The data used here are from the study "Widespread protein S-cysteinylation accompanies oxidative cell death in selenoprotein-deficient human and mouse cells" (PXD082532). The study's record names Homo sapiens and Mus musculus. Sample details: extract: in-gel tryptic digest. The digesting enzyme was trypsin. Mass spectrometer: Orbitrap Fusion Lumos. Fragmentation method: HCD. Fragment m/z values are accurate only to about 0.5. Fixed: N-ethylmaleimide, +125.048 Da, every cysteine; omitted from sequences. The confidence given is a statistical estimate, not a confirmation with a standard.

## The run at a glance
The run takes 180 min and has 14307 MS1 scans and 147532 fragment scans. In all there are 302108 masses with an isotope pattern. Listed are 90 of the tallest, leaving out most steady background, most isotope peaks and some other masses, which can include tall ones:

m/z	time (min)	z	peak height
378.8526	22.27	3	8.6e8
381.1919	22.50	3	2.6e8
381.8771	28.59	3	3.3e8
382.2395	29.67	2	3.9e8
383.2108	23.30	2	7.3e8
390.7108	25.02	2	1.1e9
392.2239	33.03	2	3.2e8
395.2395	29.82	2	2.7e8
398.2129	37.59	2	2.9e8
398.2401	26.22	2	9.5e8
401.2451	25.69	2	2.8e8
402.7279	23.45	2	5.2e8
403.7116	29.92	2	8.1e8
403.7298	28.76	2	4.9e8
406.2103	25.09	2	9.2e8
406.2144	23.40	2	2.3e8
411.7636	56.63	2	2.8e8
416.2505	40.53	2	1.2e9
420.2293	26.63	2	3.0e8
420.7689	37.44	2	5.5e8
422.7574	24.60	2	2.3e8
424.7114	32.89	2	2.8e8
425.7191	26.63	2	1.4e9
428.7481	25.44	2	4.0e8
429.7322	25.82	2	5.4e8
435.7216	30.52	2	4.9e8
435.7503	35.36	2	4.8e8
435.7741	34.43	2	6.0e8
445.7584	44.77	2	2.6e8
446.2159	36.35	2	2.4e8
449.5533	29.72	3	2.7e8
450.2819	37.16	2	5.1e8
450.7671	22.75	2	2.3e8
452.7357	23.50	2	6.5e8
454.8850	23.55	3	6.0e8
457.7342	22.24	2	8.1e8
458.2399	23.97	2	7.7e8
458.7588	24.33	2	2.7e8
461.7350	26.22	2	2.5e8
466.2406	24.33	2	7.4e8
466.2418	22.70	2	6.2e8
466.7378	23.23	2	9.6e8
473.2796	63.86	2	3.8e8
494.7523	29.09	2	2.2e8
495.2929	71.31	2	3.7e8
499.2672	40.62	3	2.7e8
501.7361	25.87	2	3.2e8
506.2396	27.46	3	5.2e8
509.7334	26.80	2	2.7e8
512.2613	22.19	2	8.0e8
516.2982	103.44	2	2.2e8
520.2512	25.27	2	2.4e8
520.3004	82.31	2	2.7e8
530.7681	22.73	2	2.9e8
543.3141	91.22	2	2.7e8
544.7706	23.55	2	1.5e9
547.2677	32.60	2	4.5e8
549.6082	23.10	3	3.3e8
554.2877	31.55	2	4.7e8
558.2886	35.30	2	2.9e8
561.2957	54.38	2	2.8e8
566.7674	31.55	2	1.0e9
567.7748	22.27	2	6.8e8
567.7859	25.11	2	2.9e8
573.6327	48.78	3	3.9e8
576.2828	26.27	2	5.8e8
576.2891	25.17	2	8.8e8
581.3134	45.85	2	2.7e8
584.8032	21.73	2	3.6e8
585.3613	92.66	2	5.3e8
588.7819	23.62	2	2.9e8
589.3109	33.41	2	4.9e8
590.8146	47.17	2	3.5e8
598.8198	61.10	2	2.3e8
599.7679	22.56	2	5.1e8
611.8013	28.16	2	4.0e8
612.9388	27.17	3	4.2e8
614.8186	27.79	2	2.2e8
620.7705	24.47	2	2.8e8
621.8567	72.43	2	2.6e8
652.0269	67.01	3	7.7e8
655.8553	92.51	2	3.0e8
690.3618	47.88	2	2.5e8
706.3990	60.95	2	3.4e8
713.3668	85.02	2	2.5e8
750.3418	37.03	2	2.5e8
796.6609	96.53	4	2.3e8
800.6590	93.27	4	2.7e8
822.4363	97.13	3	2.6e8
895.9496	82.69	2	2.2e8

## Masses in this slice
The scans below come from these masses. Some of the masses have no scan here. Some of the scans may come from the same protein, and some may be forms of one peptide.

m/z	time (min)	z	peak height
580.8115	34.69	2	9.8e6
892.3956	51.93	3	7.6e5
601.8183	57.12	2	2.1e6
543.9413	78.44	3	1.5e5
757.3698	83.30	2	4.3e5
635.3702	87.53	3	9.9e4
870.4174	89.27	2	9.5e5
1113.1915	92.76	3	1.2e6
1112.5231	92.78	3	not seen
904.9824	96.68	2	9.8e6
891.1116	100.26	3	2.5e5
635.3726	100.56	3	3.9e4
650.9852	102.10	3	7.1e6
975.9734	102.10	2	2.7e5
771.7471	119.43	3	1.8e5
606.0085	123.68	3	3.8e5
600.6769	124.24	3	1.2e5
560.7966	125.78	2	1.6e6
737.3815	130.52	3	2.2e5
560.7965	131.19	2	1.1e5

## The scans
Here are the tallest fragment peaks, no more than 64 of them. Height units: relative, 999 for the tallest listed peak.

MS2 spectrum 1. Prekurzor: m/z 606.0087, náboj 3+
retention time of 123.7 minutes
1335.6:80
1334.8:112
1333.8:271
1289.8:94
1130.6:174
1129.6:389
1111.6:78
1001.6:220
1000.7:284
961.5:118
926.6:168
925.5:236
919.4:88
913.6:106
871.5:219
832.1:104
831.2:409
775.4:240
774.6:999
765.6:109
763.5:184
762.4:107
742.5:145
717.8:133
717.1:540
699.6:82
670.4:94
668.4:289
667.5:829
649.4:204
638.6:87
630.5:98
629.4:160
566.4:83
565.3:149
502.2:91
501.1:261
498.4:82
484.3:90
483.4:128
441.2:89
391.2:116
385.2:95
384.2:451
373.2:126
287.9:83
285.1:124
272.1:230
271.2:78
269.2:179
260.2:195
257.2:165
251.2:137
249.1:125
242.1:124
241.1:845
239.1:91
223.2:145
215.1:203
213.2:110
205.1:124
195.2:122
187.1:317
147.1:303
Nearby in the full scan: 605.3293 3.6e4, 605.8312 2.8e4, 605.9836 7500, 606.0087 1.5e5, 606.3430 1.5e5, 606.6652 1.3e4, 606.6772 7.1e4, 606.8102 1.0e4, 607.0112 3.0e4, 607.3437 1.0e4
Candidate: [Acetyl]-ILDVGFEEELKQIIK - highly likely, 85%
Protein: ATP-dependent RNA helicase DDX18 (DDX18, Q9NVP1, Homo sapiens)
Marked peaks: {"y1": 147.1, "y2": 260.2, "y3": 373.2, "y3++": 187.1, "y5": 629.4, "y6": 742.5, "y7": 871.5, "y8": 1000.7, "y8++": 501.1, "y9": 1129.6, "y9++": 565.3, "y11": 1333.8, "y11++": 667.5, "y12++": 717.1, "y13++": 774.6, "y14++": 831.2, "b2": 269.2, "b3": 384.2, "y9-H2O": 1111.6, "y13-H2O++": 765.6, "b11-H2O++": 649.4, "a2": 241.1, "b2-H2O or y4++": 251.2, "b4 or y4-H2O": 483.4, "b3 13C": 385.2, "y8 13C": 1001.6, "y9 13C": 1130.6, "y11 13C": 1334.8}

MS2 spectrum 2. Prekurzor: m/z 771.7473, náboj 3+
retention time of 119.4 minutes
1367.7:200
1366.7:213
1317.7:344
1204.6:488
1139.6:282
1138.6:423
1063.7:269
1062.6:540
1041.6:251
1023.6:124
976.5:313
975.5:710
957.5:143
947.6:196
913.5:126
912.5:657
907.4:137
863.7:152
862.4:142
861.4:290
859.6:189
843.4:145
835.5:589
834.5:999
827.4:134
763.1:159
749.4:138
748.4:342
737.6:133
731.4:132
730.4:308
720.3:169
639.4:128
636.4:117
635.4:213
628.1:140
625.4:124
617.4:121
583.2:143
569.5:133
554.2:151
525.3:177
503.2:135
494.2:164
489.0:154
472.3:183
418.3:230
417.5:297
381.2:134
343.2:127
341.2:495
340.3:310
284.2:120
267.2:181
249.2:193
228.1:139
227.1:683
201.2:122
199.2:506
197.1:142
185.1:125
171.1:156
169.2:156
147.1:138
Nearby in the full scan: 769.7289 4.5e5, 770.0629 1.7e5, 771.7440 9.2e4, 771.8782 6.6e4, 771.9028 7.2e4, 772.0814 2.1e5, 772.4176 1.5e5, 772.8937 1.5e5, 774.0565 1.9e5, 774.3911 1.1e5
Candidate: [Acetyl]-YHYELLNYIDLPVLAIHGK - more likely than not, 75%
Protein: ATP-dependent RNA helicase DDX18 (DDX18, Q9NVP1, Homo sapiens), if the peptide is right
Marked peaks: {"y1": 147.1, "y3": 341.2, "y3++": 171.1, "y5": 525.3, "y7": 737.6, "y8": 834.5, "y9": 947.6, "y10": 1062.6, "b2": 343.2, "b4": 635.4, "b5": 748.4, "b6": 861.4, "b7": 975.5, "b8": 1138.6, "b10": 1366.7, "b5-H2O": 730.4, "b6-H2O": 843.4, "b7-H2O": 957.5, "b9-H2O++ or b4-H2O": 617.4, "b4 13C": 636.4, "b5-H2O 13C": 731.4, "b5 13C": 749.4, "y8 13C": 835.5, "b6 13C": 862.4, "b7 13C": 976.5, "y10 13C": 1063.7, "b8 13C": 1139.6, "b10 13C": 1367.7}

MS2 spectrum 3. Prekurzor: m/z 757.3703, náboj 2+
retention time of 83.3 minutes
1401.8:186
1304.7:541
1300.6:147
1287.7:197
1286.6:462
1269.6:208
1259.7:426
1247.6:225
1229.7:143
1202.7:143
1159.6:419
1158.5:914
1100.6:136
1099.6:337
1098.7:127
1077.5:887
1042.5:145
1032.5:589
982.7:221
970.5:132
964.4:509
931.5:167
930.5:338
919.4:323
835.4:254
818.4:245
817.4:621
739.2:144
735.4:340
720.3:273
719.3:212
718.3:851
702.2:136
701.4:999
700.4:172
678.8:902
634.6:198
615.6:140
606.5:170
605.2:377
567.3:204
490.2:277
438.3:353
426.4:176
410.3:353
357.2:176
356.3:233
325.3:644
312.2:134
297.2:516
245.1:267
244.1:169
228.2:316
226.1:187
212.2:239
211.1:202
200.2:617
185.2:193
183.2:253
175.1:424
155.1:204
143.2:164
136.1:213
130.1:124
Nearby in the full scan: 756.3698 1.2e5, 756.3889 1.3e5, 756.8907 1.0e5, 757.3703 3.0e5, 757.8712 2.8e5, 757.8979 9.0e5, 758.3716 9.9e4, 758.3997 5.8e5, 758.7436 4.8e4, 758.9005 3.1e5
Candidate: NLQCLVIDEADR - almost certain, 99%
Protein: ATP-dependent RNA helicase DDX18 (DDX18, Q9NVP1, Homo sapiens)
Marked peaks: {"y1": 175.1, "y4": 490.2, "y5": 605.2, "y6": 718.3, "y7": 817.4, "y8": 930.5, "y9": 1158.5, "y10": 1286.6, "b2": 228.2, "b3": 356.3, "y10-NH3": 1269.6, "b2-NH3": 211.1, "b4-NH3": 567.3, "a2": 200.2, "y6-H2O or y11++": 700.4, "y6 13C": 719.3, "y7 13C": 818.4, "y8 13C": 931.5, "y9 13C": 1159.6, "y10 13C": 1287.7}

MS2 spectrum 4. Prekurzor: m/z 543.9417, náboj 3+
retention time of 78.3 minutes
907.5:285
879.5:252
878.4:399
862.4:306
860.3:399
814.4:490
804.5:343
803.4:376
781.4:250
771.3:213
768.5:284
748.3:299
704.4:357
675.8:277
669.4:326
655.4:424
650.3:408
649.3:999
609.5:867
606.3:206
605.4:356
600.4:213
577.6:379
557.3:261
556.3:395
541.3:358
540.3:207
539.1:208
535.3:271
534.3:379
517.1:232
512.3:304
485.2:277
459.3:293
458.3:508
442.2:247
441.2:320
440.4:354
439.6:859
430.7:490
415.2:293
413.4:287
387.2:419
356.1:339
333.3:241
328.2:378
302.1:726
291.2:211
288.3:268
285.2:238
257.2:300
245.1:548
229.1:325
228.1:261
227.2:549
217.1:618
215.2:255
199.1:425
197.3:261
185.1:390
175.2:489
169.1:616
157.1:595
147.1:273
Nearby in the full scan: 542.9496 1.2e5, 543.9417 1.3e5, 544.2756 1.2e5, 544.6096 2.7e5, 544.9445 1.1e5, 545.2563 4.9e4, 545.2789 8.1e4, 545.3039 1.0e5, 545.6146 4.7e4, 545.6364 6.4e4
Candidate: VPPFVDLNVN[Deamidated]SNEGK - more likely than not, 75%; or VPPFVDLNVNSN[Deamidated]EGK - less likely, 20%
The doubt is over which residue is modified.
Protein: ATP-dependent RNA helicase DDX18 (DDX18, Q9NVP1, Homo sapiens)
Marked peaks for the leading candidate: {"y1": 147.1, "y3": 333.3, "y5": 534.3, "y6": 649.3, "y7": 748.3, "y8": 862.4, "b2": 197.3, "b6": 655.4, "b7": 768.5, "a2": 169.1, "a4": 413.4, "y6 13C": 650.3}

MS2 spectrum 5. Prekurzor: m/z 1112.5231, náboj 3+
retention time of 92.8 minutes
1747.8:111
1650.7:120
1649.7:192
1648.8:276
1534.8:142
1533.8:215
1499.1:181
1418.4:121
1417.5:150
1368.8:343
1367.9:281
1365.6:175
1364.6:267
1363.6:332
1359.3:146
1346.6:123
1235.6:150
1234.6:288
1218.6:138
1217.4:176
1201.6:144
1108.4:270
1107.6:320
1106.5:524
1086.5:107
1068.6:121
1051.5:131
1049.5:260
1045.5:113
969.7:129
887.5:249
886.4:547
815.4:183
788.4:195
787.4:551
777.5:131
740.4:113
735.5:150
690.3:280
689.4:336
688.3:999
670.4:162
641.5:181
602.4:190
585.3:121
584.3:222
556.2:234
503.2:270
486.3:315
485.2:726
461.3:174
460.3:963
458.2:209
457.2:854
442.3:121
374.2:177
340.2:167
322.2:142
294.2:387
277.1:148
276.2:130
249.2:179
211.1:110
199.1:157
Candidate: EPLYVGVDDDKANATVDGLEQGYVVCPSEK - almost certain, 99%
Protein: ATP-dependent RNA helicase DDX18 (DDX18, Q9NVP1, Homo sapiens)
Marked peaks: {"y2": 276.2, "y4": 460.3, "y5": 688.3, "y6": 787.4, "y7": 886.4, "y8": 1049.5, "y9": 1106.5, "y10": 1234.6, "y11": 1363.6, "y13": 1533.8, "y14": 1648.8, "y15": 1747.8, "y25++": 1367.9, "y26++": 1417.5, "y27++": 1499.1, "b3": 340.2, "b4": 503.2, "b5": 602.4, "b20++": 1051.5, "y4-H2O": 442.3, "y11-NH3": 1346.6, "b3-H2O": 322.2, "b4-H2O": 485.2, "b5-H2O": 584.3, "b7-H2O": 740.4, "a2": 199.1, "y4 13C": 461.3, "b4-H2O 13C": 486.3, "y5 13C": 689.4, "y6 13C": 788.4, "y7 13C": 887.5, "y9 13C": 1107.6, "y10 13C": 1235.6, "y11 13C": 1364.6, "y13 13C": 1534.8, "y14 13C": 1649.7}

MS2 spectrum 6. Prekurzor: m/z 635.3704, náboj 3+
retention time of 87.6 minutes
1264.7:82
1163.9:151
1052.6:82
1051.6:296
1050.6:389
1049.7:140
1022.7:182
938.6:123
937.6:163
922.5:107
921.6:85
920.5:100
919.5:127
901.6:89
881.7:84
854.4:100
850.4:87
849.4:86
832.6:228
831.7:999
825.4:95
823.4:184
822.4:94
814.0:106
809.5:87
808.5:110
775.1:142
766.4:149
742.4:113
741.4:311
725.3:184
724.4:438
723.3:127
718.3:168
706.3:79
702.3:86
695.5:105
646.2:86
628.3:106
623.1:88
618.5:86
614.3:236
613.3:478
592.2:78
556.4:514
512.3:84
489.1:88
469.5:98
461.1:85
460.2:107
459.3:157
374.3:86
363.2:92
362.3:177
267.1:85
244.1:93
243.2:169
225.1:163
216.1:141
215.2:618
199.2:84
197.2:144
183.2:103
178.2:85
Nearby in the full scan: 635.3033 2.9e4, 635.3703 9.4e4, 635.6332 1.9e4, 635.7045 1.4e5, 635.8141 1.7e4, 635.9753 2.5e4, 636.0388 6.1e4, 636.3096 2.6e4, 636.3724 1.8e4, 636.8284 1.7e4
Candidate: [Acetyl]-TVLQRPLSLIQGPPGTGK - more likely than not, 75%
Protein: Regulator of nonsense transcripts 1 (UPF1, Q92900, Homo sapiens), if the peptide is right
Marked peaks: {"y4": 362.3, "y5": 459.3, "y6": 556.4, "y7": 613.3, "y8": 741.4, "y9": 854.4, "y13": 1264.7, "y15++": 775.1, "y16++": 831.7, "b2": 243.2, "b8": 937.6, "b8++": 469.5, "b9": 1050.6, "y8-NH3": 724.4, "b8-H2O": 919.5, "a2": 215.2, "b13++ or y8-H2O": 723.3, "y7 13C": 614.3, "y8-NH3 13C": 725.3, "y8 13C": 742.4, "b8 13C": 938.6, "b9 13C": 1051.6}

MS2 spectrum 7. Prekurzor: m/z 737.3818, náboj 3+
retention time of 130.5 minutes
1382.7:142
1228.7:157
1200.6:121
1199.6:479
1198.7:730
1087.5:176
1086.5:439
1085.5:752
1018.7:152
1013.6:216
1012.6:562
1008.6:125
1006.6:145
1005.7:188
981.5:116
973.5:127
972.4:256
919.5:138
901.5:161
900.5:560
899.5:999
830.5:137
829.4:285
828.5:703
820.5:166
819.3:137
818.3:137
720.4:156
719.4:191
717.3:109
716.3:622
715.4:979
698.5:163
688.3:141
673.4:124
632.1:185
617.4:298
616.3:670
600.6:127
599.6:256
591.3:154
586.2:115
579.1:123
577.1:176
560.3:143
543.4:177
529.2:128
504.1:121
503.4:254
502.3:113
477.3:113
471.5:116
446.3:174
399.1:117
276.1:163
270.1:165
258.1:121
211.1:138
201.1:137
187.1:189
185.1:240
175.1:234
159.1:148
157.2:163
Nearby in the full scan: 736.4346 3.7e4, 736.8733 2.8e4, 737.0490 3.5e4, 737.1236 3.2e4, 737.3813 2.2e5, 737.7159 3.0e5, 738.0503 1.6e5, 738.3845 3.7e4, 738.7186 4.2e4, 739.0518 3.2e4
Candidate: GELSGHFEDLLLAIVNCVR - almost certain, 99%
Protein: Annexin A3 (ANXA3, P12429, Homo sapiens)
Marked peaks: {"y1": 175.1, "y3": 502.3, "y4": 616.3, "y5": 715.4, "y6": 828.5, "y7": 899.5, "y8": 1012.6, "b2": 187.1, "b9": 972.4, "b10": 1085.5, "b10++": 543.4, "b11": 1198.7, "b13": 1382.7, "b18++": 1018.7, "y1-H2O": 157.2, "a2": 159.1, "y4 13C": 617.4, "y7 13C": 900.5, "b9 13C": 973.5, "y8 13C": 1013.6, "b10 13C": 1086.5, "b11 13C": 1199.6}

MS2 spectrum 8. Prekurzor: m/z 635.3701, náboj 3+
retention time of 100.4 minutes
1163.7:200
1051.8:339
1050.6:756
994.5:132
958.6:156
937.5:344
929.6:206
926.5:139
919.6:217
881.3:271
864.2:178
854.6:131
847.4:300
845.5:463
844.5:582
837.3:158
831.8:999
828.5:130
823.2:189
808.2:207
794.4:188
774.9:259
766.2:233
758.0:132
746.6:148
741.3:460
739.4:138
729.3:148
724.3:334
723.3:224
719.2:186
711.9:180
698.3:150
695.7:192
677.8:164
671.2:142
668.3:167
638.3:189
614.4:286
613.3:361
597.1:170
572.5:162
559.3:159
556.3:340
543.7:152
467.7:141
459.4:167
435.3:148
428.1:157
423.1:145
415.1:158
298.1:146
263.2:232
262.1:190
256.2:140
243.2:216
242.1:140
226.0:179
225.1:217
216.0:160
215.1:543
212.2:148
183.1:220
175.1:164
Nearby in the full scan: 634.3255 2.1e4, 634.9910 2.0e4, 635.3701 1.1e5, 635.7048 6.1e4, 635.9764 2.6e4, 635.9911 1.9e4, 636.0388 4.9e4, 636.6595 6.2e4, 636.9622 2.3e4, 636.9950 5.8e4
Candidate: [Acetyl]-TVLQRPLSLIQGPPGTGK - more likely than not, 65%
Protein: Regulator of nonsense transcripts 1 (UPF1, Q92900, Homo sapiens), if the peptide is right
Marked peaks: {"y6": 556.3, "y7": 613.3, "y8": 741.3, "y9": 854.6, "y15++": 774.9, "y16++": 831.8, "y17++": 881.3, "b2": 243.2, "b8": 937.5, "b9": 1050.6, "b10": 1163.7, "y8-NH3": 724.3, "b2-H2O": 225.1, "b8-H2O": 919.6, "a2": 215.1, "y8-H2O or b13++": 723.3, "b9 13C": 1051.8}

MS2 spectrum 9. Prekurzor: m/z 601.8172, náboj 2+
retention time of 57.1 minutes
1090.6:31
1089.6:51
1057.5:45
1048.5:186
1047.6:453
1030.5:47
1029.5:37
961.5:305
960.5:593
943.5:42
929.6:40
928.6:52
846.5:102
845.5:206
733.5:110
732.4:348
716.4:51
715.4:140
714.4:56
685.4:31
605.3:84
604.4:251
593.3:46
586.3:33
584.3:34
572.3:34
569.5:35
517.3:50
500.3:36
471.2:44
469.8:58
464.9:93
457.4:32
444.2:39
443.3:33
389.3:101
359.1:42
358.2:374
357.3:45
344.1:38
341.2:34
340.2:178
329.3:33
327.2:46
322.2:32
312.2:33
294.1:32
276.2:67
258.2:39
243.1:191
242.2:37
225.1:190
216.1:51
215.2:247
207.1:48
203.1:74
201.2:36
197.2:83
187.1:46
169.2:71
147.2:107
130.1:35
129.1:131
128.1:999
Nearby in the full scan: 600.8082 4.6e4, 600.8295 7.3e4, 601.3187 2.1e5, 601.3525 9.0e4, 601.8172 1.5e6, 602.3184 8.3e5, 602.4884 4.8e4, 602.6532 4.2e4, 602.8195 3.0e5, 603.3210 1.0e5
Candidate: [Acetyl]-ISDIQSQLEK - more likely than not, 75%
Protein: ATP-dependent RNA helicase DDX18 (DDX18, Q9NVP1, Homo sapiens), if the peptide is right
Marked peaks: {"y1": 147.2, "y2": 276.2, "y3": 389.3, "y4": 517.3, "y5": 604.4, "y6": 732.4, "y7": 845.5, "y8": 960.5, "y9": 1047.6, "b2": 243.1, "b3": 358.2, "b4": 471.2, "y2-H2O": 258.2, "y4-NH3": 500.3, "y5-H2O": 586.3, "y6-H2O": 714.4, "y6-NH3": 715.4, "y8-NH3": 943.5, "y9-H2O": 1029.5, "y9-NH3": 1030.5, "b2-H2O": 225.1, "b3-H2O": 340.2, "a1": 128.1, "a2": 215.2, "a4": 443.3, "b3 13C": 359.1, "y5 13C": 605.3, "y6-NH3 13C": 716.4, "y6 13C": 733.5, "y7 13C": 846.5, "y8 13C": 961.5, "y9 13C": 1048.5}

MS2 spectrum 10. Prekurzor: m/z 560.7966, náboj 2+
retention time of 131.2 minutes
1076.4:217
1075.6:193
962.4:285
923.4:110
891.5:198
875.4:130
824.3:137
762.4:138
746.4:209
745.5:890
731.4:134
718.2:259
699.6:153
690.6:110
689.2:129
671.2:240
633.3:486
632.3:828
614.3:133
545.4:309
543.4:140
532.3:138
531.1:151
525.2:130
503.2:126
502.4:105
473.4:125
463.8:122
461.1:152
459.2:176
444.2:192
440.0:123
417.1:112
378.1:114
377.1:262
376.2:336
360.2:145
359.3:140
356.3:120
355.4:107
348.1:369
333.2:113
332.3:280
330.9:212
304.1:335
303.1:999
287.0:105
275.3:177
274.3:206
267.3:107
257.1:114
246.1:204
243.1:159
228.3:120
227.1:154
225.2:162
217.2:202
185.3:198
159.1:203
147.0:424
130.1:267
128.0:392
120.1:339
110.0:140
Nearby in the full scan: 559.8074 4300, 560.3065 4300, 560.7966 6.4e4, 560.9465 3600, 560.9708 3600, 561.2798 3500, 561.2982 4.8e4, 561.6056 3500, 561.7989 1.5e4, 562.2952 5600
Candidate: CFLSWLVK - almost certain, 99%
Protein: Regulator of nonsense transcripts 1 (UPF1, Q92900, Homo sapiens)
Marked peaks: {"y1": 147.0, "y2": 246.1, "y3": 359.3, "y4": 545.4, "y5": 632.3, "y6": 745.5, "b2": 376.2, "b5": 762.4, "b6": 875.4, "y1-NH3": 130.1, "a2": 348.1, "a3": 461.1, "F immonium": 120.1, "W immonium": 159.1, "y6 13C": 746.4}

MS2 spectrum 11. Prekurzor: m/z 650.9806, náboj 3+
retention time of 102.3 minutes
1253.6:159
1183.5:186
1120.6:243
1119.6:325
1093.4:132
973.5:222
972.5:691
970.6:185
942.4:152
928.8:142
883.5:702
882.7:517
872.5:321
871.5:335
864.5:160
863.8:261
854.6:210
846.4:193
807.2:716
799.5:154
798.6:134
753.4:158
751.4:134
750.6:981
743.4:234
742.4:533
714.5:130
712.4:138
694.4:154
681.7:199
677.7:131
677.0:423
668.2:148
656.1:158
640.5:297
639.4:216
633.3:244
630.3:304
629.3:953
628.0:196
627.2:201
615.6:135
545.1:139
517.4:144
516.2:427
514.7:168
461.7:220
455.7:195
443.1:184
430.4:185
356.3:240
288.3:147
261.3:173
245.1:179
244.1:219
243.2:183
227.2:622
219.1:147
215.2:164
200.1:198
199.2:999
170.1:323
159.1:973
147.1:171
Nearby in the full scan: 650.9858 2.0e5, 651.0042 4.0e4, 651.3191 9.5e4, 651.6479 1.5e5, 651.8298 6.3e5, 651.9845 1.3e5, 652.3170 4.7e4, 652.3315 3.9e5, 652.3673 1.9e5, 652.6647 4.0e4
Candidate: WGTDEDKFTEILCLR - almost certain, 99%
Protein: Annexin A3 (ANXA3, P12429, Homo sapiens)
Marked peaks: {"y2": 288.3, "y3": 516.2, "y4": 629.3, "y5": 742.4, "y6": 871.5, "y7": 972.5, "y8": 1119.6, "y10++": 681.7, "y13++": 854.6, "y14++": 882.7, "b2": 244.1, "W immonium": 159.1, "y3 13C": 517.4, "y4 13C": 630.3, "y5 13C": 743.4, "y7 13C": 973.5, "y8 13C": 1120.6}

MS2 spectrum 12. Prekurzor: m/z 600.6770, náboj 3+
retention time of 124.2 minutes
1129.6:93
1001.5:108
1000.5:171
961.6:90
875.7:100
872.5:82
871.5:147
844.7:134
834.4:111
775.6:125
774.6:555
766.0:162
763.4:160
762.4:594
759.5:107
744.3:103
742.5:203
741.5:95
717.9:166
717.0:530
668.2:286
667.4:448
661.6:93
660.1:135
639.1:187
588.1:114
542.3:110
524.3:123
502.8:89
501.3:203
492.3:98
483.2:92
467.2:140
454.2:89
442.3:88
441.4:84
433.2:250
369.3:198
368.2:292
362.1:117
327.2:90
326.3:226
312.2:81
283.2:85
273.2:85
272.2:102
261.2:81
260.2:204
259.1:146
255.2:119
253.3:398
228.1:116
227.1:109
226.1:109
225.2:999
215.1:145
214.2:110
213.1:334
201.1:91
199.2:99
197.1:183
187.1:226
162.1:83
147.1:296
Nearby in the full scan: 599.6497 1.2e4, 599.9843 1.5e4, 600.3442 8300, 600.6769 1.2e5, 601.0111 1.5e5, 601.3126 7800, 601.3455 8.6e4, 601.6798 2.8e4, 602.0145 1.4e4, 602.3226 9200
Compared with scan 1, the neutral mass is about 16.00 Da lighter. Recurring here: scan 1's y3++, y6, y7, y8, y9, y11++, y12++ and y13++. Shifted by that mass: scan 1's b2 to 253.3, b3 to 368.2.
Candidate: [Delta:H(2)C(2)]-ILDVGFEEELKQIIK - highly likely, 85%
Protein: ATP-dependent RNA helicase DDX18 (DDX18, Q9NVP1, Homo sapiens)
Marked peaks: {"y1": 147.1, "y2": 260.2, "y3++": 187.1, "y4": 501.3, "y6": 742.5, "y7": 871.5, "y8": 1000.5, "y9": 1129.6, "y10++": 639.1, "y11++": 667.4, "y12++": 717.0, "y13++": 774.6, "b2": 253.3, "b3": 368.2, "b5": 524.3, "a2": 225.2, "b13-H2O++ or b13-NH3++": 762.4, "y7 13C": 872.5, "y8 13C": 1001.5}

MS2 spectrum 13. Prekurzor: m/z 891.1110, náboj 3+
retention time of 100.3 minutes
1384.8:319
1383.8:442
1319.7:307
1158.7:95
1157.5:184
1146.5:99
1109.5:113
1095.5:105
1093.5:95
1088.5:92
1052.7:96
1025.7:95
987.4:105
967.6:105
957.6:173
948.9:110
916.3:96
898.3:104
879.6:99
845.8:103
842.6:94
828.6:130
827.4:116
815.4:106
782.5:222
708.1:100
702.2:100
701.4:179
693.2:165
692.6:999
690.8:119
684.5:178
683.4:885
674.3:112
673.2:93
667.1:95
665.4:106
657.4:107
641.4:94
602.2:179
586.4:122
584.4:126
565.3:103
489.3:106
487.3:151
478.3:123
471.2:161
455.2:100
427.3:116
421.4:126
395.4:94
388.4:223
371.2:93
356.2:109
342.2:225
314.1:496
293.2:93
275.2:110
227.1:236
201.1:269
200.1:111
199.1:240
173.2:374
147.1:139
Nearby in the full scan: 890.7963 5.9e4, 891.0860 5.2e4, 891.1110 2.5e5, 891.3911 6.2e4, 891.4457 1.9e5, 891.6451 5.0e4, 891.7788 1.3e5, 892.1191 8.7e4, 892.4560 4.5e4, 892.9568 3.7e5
Candidate: SILIDESTQATEPECM[Oxidation]VPVVLGAK - almost certain, 99%
Protein: Regulator of nonsense transcripts 1 (UPF1, Q92900, Homo sapiens)
Marked peaks: {"y1": 147.1, "y3": 275.2, "y4": 388.4, "y5": 487.3, "y6": 586.4, "y7": 683.4, "y8": 782.5, "y10": 1157.5, "y12": 1383.8, "y12++": 692.6, "y17++": 957.6, "b2": 201.1, "b3": 314.1, "b4": 427.3, "b9": 987.4, "b13++": 693.2, "y4-NH3": 371.2, "y7-H2O": 665.4, "a2": 173.2, "y7 13C": 684.5, "y10 13C": 1158.7, "y12 13C": 1384.8}

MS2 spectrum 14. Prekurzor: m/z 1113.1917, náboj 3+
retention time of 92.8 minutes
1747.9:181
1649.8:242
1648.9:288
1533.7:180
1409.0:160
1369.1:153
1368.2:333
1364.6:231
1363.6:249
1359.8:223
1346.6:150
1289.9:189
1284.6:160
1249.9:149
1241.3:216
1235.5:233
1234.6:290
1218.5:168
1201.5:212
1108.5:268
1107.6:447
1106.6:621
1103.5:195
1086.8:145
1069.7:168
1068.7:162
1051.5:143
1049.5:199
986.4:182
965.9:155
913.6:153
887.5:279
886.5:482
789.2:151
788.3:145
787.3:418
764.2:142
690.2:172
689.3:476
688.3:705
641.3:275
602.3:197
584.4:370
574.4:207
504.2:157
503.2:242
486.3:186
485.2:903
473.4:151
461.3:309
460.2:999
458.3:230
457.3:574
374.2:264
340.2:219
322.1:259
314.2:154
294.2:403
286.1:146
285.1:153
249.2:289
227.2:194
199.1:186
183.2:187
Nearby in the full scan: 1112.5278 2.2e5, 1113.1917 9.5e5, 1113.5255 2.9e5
Candidate: EPLYVGVDDDKANATVDGLEQGYVVCPSEK via the M+2 peak - about even, 55%; or EPLYVGVDDDKAN[Deamidated]ATVDGLEQGYVVCPSEK via the M+1 peak - less likely, 35%; or EPLYVGVDDDKANATVDGLEQ[Deamidated]GYVVCPSEK via the M+1 peak - less likely, 10%
Either deamidation, or the instrument picked a heavier isotope.
Protein: ATP-dependent RNA helicase DDX18 (DDX18, Q9NVP1, Homo sapiens)
Marked peaks for the leading candidate: {"y4": 460.2, "y5": 688.3, "y6": 787.3, "y7": 886.5, "y8": 1049.5, "y9": 1106.6, "y10": 1234.6, "y11": 1363.6, "y13": 1533.7, "y14": 1648.9, "y15": 1747.9, "y23++": 1289.9, "y29+++": 1069.7, "b2": 227.2, "b3": 340.2, "b4": 503.2, "b5": 602.3, "b10": 1103.5, "b20++": 1051.5, "y11-NH3": 1346.6, "b3-H2O": 322.1, "b4-H2O": 485.2, "b6-H2O": 641.3, "b12-H2O": 1284.6, "a2": 199.1, "y4 13C": 461.3, "b4-H2O 13C": 486.3, "y6 13C": 788.3, "y7 13C": 887.5, "y9 13C": 1107.6, "y10 13C": 1235.5, "y11 13C": 1364.6, "y14 13C": 1649.8}

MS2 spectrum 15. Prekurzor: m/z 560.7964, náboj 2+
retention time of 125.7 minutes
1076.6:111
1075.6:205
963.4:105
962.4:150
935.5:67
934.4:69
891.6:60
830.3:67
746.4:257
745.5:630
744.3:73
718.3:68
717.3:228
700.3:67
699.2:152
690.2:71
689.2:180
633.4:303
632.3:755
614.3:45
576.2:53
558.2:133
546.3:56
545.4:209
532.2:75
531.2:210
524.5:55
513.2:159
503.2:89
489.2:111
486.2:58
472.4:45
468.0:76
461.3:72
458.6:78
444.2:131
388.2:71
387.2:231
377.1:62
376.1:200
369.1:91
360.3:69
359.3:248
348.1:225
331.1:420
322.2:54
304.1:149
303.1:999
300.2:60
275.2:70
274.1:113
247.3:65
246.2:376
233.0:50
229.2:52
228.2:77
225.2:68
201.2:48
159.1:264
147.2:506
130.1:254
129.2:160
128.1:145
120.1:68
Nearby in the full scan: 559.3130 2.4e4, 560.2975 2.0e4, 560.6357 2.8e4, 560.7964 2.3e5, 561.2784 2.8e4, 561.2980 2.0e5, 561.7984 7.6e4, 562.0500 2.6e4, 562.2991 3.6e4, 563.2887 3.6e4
The same precursor as scan 10, but 5 min earlier. Recurring here: scan 10's b2, y1, y2, y3, y4, y5 and y6.
Candidate: CFLSWLVK - almost certain, 99%
Protein: Regulator of nonsense transcripts 1 (UPF1, Q92900, Homo sapiens)
Marked peaks: {"y1": 147.2, "y2": 246.2, "y3": 359.3, "y4": 545.4, "y5": 632.3, "y6": 745.5, "b2": 376.1, "b3": 489.2, "b4": 576.2, "y1-H2O": 129.2, "y1-NH3": 130.1, "y2-H2O": 228.2, "y5-H2O": 614.3, "b4-H2O": 558.2, "b5-H2O": 744.3, "a1": 201.2, "a2": 348.1, "a3": 461.3, "F immonium": 120.1, "W immonium": 159.1, "y3 13C": 360.3, "b2 13C": 377.1, "y4 13C": 546.3, "y5 13C": 633.4, "y6 13C": 746.4}

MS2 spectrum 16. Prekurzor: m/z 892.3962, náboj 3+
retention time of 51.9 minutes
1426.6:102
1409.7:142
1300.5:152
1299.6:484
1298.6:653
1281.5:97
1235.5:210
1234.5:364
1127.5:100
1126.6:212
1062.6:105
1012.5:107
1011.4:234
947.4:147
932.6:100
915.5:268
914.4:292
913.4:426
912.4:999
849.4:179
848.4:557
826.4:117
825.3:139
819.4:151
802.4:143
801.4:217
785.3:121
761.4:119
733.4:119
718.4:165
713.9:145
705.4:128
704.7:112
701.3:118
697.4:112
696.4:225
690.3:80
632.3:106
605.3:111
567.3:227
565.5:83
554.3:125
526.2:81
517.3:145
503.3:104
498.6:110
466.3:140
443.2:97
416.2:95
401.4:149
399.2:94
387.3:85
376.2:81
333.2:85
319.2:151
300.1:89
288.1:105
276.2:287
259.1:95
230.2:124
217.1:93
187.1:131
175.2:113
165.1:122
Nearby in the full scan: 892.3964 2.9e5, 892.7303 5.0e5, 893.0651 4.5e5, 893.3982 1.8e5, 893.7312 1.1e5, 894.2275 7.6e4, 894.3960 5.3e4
Candidate: FQGASNLTLSETQN[Deamidated]GDVSEETM[Oxidation]GSR - highly likely, 90%
Protein: ATP-dependent RNA helicase DDX18 (DDX18, Q9NVP1, Homo sapiens)
Marked peaks: {"y1": 175.2, "y3": 319.2, "y4": 466.3, "y5": 567.3, "y6": 696.4, "y7": 825.3, "y8": 912.4, "y9": 1011.4, "y10": 1126.6, "y12": 1298.6, "y13": 1426.6, "y13++": 713.9, "b2": 276.2, "b3": 333.2, "b6": 605.3, "b7": 718.4, "b8": 819.4, "b9": 932.6, "y12-NH3": 1281.5, "b2-NH3": 259.1, "b7-NH3": 701.3, "b8-H2O": 801.4, "y6 13C": 697.4, "y8 13C": 913.4, "y9 13C": 1012.5, "y10 13C": 1127.5, "y12 13C": 1299.6}

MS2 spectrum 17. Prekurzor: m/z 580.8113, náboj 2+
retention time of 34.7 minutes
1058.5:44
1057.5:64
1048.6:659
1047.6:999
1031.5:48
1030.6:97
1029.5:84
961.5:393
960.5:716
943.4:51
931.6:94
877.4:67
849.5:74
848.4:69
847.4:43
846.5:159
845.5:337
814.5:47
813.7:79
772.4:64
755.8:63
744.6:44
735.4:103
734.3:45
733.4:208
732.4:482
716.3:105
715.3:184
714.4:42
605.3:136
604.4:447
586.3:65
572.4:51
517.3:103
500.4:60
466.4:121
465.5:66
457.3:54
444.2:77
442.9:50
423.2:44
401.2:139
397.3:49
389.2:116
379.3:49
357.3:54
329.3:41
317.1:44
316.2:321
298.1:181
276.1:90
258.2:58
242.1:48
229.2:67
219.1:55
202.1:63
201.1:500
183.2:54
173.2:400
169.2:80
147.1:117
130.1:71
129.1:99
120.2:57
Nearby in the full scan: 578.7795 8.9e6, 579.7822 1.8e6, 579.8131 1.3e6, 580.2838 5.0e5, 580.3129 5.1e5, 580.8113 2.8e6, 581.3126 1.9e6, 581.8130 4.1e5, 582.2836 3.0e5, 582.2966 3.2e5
Candidate: ISDIQSQLEK - almost certain, 99%
Protein: ATP-dependent RNA helicase DDX18 (DDX18, Q9NVP1, Homo sapiens)
Marked peaks: {"y1": 147.1, "y2": 276.1, "y3": 389.2, "y4": 517.3, "y5": 604.4, "y6": 732.4, "y7": 845.5, "y7++": 423.2, "y8": 960.5, "y9": 1047.6, "b2": 201.1, "b3": 316.2, "b7": 772.4, "y1-H2O": 129.1, "y2-H2O": 258.2, "y4-NH3": 500.4, "y5-H2O": 586.3, "y6-H2O": 714.4, "y6-NH3": 715.3, "y8-NH3": 943.4, "y9-H2O": 1029.5, "y9-NH3": 1030.6, "b2-H2O": 183.2, "b3-H2O": 298.1, "a2": 173.2, "a4": 401.2, "y5 13C": 605.3, "y6-NH3 13C": 716.3, "y6 13C": 733.4, "y7 13C": 846.5, "y8 13C": 961.5, "y9-NH3 13C": 1031.5, "y9 13C": 1048.6}

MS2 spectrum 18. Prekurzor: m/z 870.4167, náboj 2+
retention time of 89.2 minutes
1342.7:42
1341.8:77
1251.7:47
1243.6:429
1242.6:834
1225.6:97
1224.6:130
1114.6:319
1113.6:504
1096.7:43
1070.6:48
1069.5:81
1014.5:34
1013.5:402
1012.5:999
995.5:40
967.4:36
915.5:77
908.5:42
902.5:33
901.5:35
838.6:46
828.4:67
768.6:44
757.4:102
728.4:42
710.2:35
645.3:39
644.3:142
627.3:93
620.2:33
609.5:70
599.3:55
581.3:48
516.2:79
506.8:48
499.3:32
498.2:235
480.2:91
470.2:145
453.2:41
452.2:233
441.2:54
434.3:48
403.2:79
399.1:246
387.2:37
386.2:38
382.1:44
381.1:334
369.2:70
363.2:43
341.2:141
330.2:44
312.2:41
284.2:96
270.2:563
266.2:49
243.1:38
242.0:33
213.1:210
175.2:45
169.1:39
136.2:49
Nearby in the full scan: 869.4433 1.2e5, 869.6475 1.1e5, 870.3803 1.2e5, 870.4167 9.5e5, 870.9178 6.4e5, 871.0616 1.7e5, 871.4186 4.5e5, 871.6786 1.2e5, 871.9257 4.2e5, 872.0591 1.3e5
Candidate: [Acetyl]-SGPDVETPSAIQICR - almost certain, 99%
Protein: Isoform 7 of Cytosolic acyl coenzyme A thioester hydrolase (ACOT7, O00154-7, Homo sapiens) (or a close relative)
Marked peaks: {"y1": 175.2, "y2": 403.2, "y3": 516.2, "y4": 644.3, "y5": 757.4, "y6": 828.4, "y7": 915.5, "y8": 1012.5, "y8++": 506.8, "y9": 1113.6, "y10": 1242.6, "y11": 1341.8, "b3": 284.2, "b4": 399.1, "b5": 498.2, "b6": 627.3, "b7": 728.4, "b12": 1224.6, "y2-NH3": 386.2, "y8-NH3": 995.5, "b2-H2O": 169.1, "b3-H2O": 266.2, "b4-H2O": 381.1, "b5-H2O": 480.2, "b7-H2O": 710.2, "a5": 470.2, "a6": 599.3, "y4 13C": 645.3, "y8 13C": 1013.5, "y9 13C": 1114.6, "y10 13C": 1243.6, "y11 13C": 1342.7}

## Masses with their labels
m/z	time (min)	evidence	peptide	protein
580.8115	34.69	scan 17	ISDIQSQLEK	DDX18
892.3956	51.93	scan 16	FQGASNLTLSETQN[Deamidated]GDVSEETM[Oxidation]GSR	DDX18
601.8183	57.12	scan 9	[Acetyl]-ISDIQSQLEK (uncertain)	DDX18, if the peptide is right
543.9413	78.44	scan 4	VPPFVDLNVN[Deamidated]SNEGK (site uncertain)	DDX18
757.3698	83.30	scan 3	NLQCLVIDEADR	DDX18
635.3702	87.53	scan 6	[Acetyl]-TVLQRPLSLIQGPPGTGK (uncertain)	UPF1, if the peptide is right
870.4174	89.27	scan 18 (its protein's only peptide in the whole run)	[Acetyl]-SGPDVETPSAIQICR	ACOT7 (or a close relative) (rests on one peptide)
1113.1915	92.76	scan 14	EPLYVGVDDDKANATVDGLEQGYVVCPSEK via the M+2 peak (uncertain)	DDX18
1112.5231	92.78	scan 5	EPLYVGVDDDKANATVDGLEQGYVVCPSEK	DDX18
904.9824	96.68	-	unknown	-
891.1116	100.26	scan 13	SILIDESTQATEPECM[Oxidation]VPVVLGAK	UPF1
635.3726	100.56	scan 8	[Acetyl]-TVLQRPLSLIQGPPGTGK (uncertain)	UPF1, if the peptide is right
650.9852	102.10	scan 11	WGTDEDKFTEILCLR	ANXA3
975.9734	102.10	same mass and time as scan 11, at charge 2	WGTDEDKFTEILCLR	ANXA3
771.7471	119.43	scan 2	[Acetyl]-YHYELLNYIDLPVLAIHGK (uncertain)	DDX18, if the peptide is right
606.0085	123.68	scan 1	[Acetyl]-ILDVGFEEELKQIIK	DDX18
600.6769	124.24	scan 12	[Delta:H(2)C(2)]-ILDVGFEEELKQIIK	DDX18
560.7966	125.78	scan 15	CFLSWLVK	UPF1
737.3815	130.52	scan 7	GELSGHFEDLLLAIVNCVR	ANXA3
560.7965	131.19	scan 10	CFLSWLVK	UPF1

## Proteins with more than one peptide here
- Scans 1, 3, 4, 5, 12, 14, 16 and 17: 6 peptides of ATP-dependent RNA helicase DDX18 (DDX18, Q9NVP1, Homo sapiens). These scans cover residues 27-51, 326-352, 382-411, 558-567 and 617-631 of its 670 residues. Scans 2 and 9 may belong here too.
- Scans 7 and 11: 2 peptides of Annexin A3 (ANXA3, P12429, Homo sapiens). These scans cover residues 190-204 and 230-248 of its 323 residues.
- Scans 10, 13 and 15: 2 peptides of Regulator of nonsense transcripts 1 (UPF1, Q92900, Homo sapiens). These scans cover residues 237-244 and 643-666 of its 1129 residues. Scans 6 and 8 may belong here too.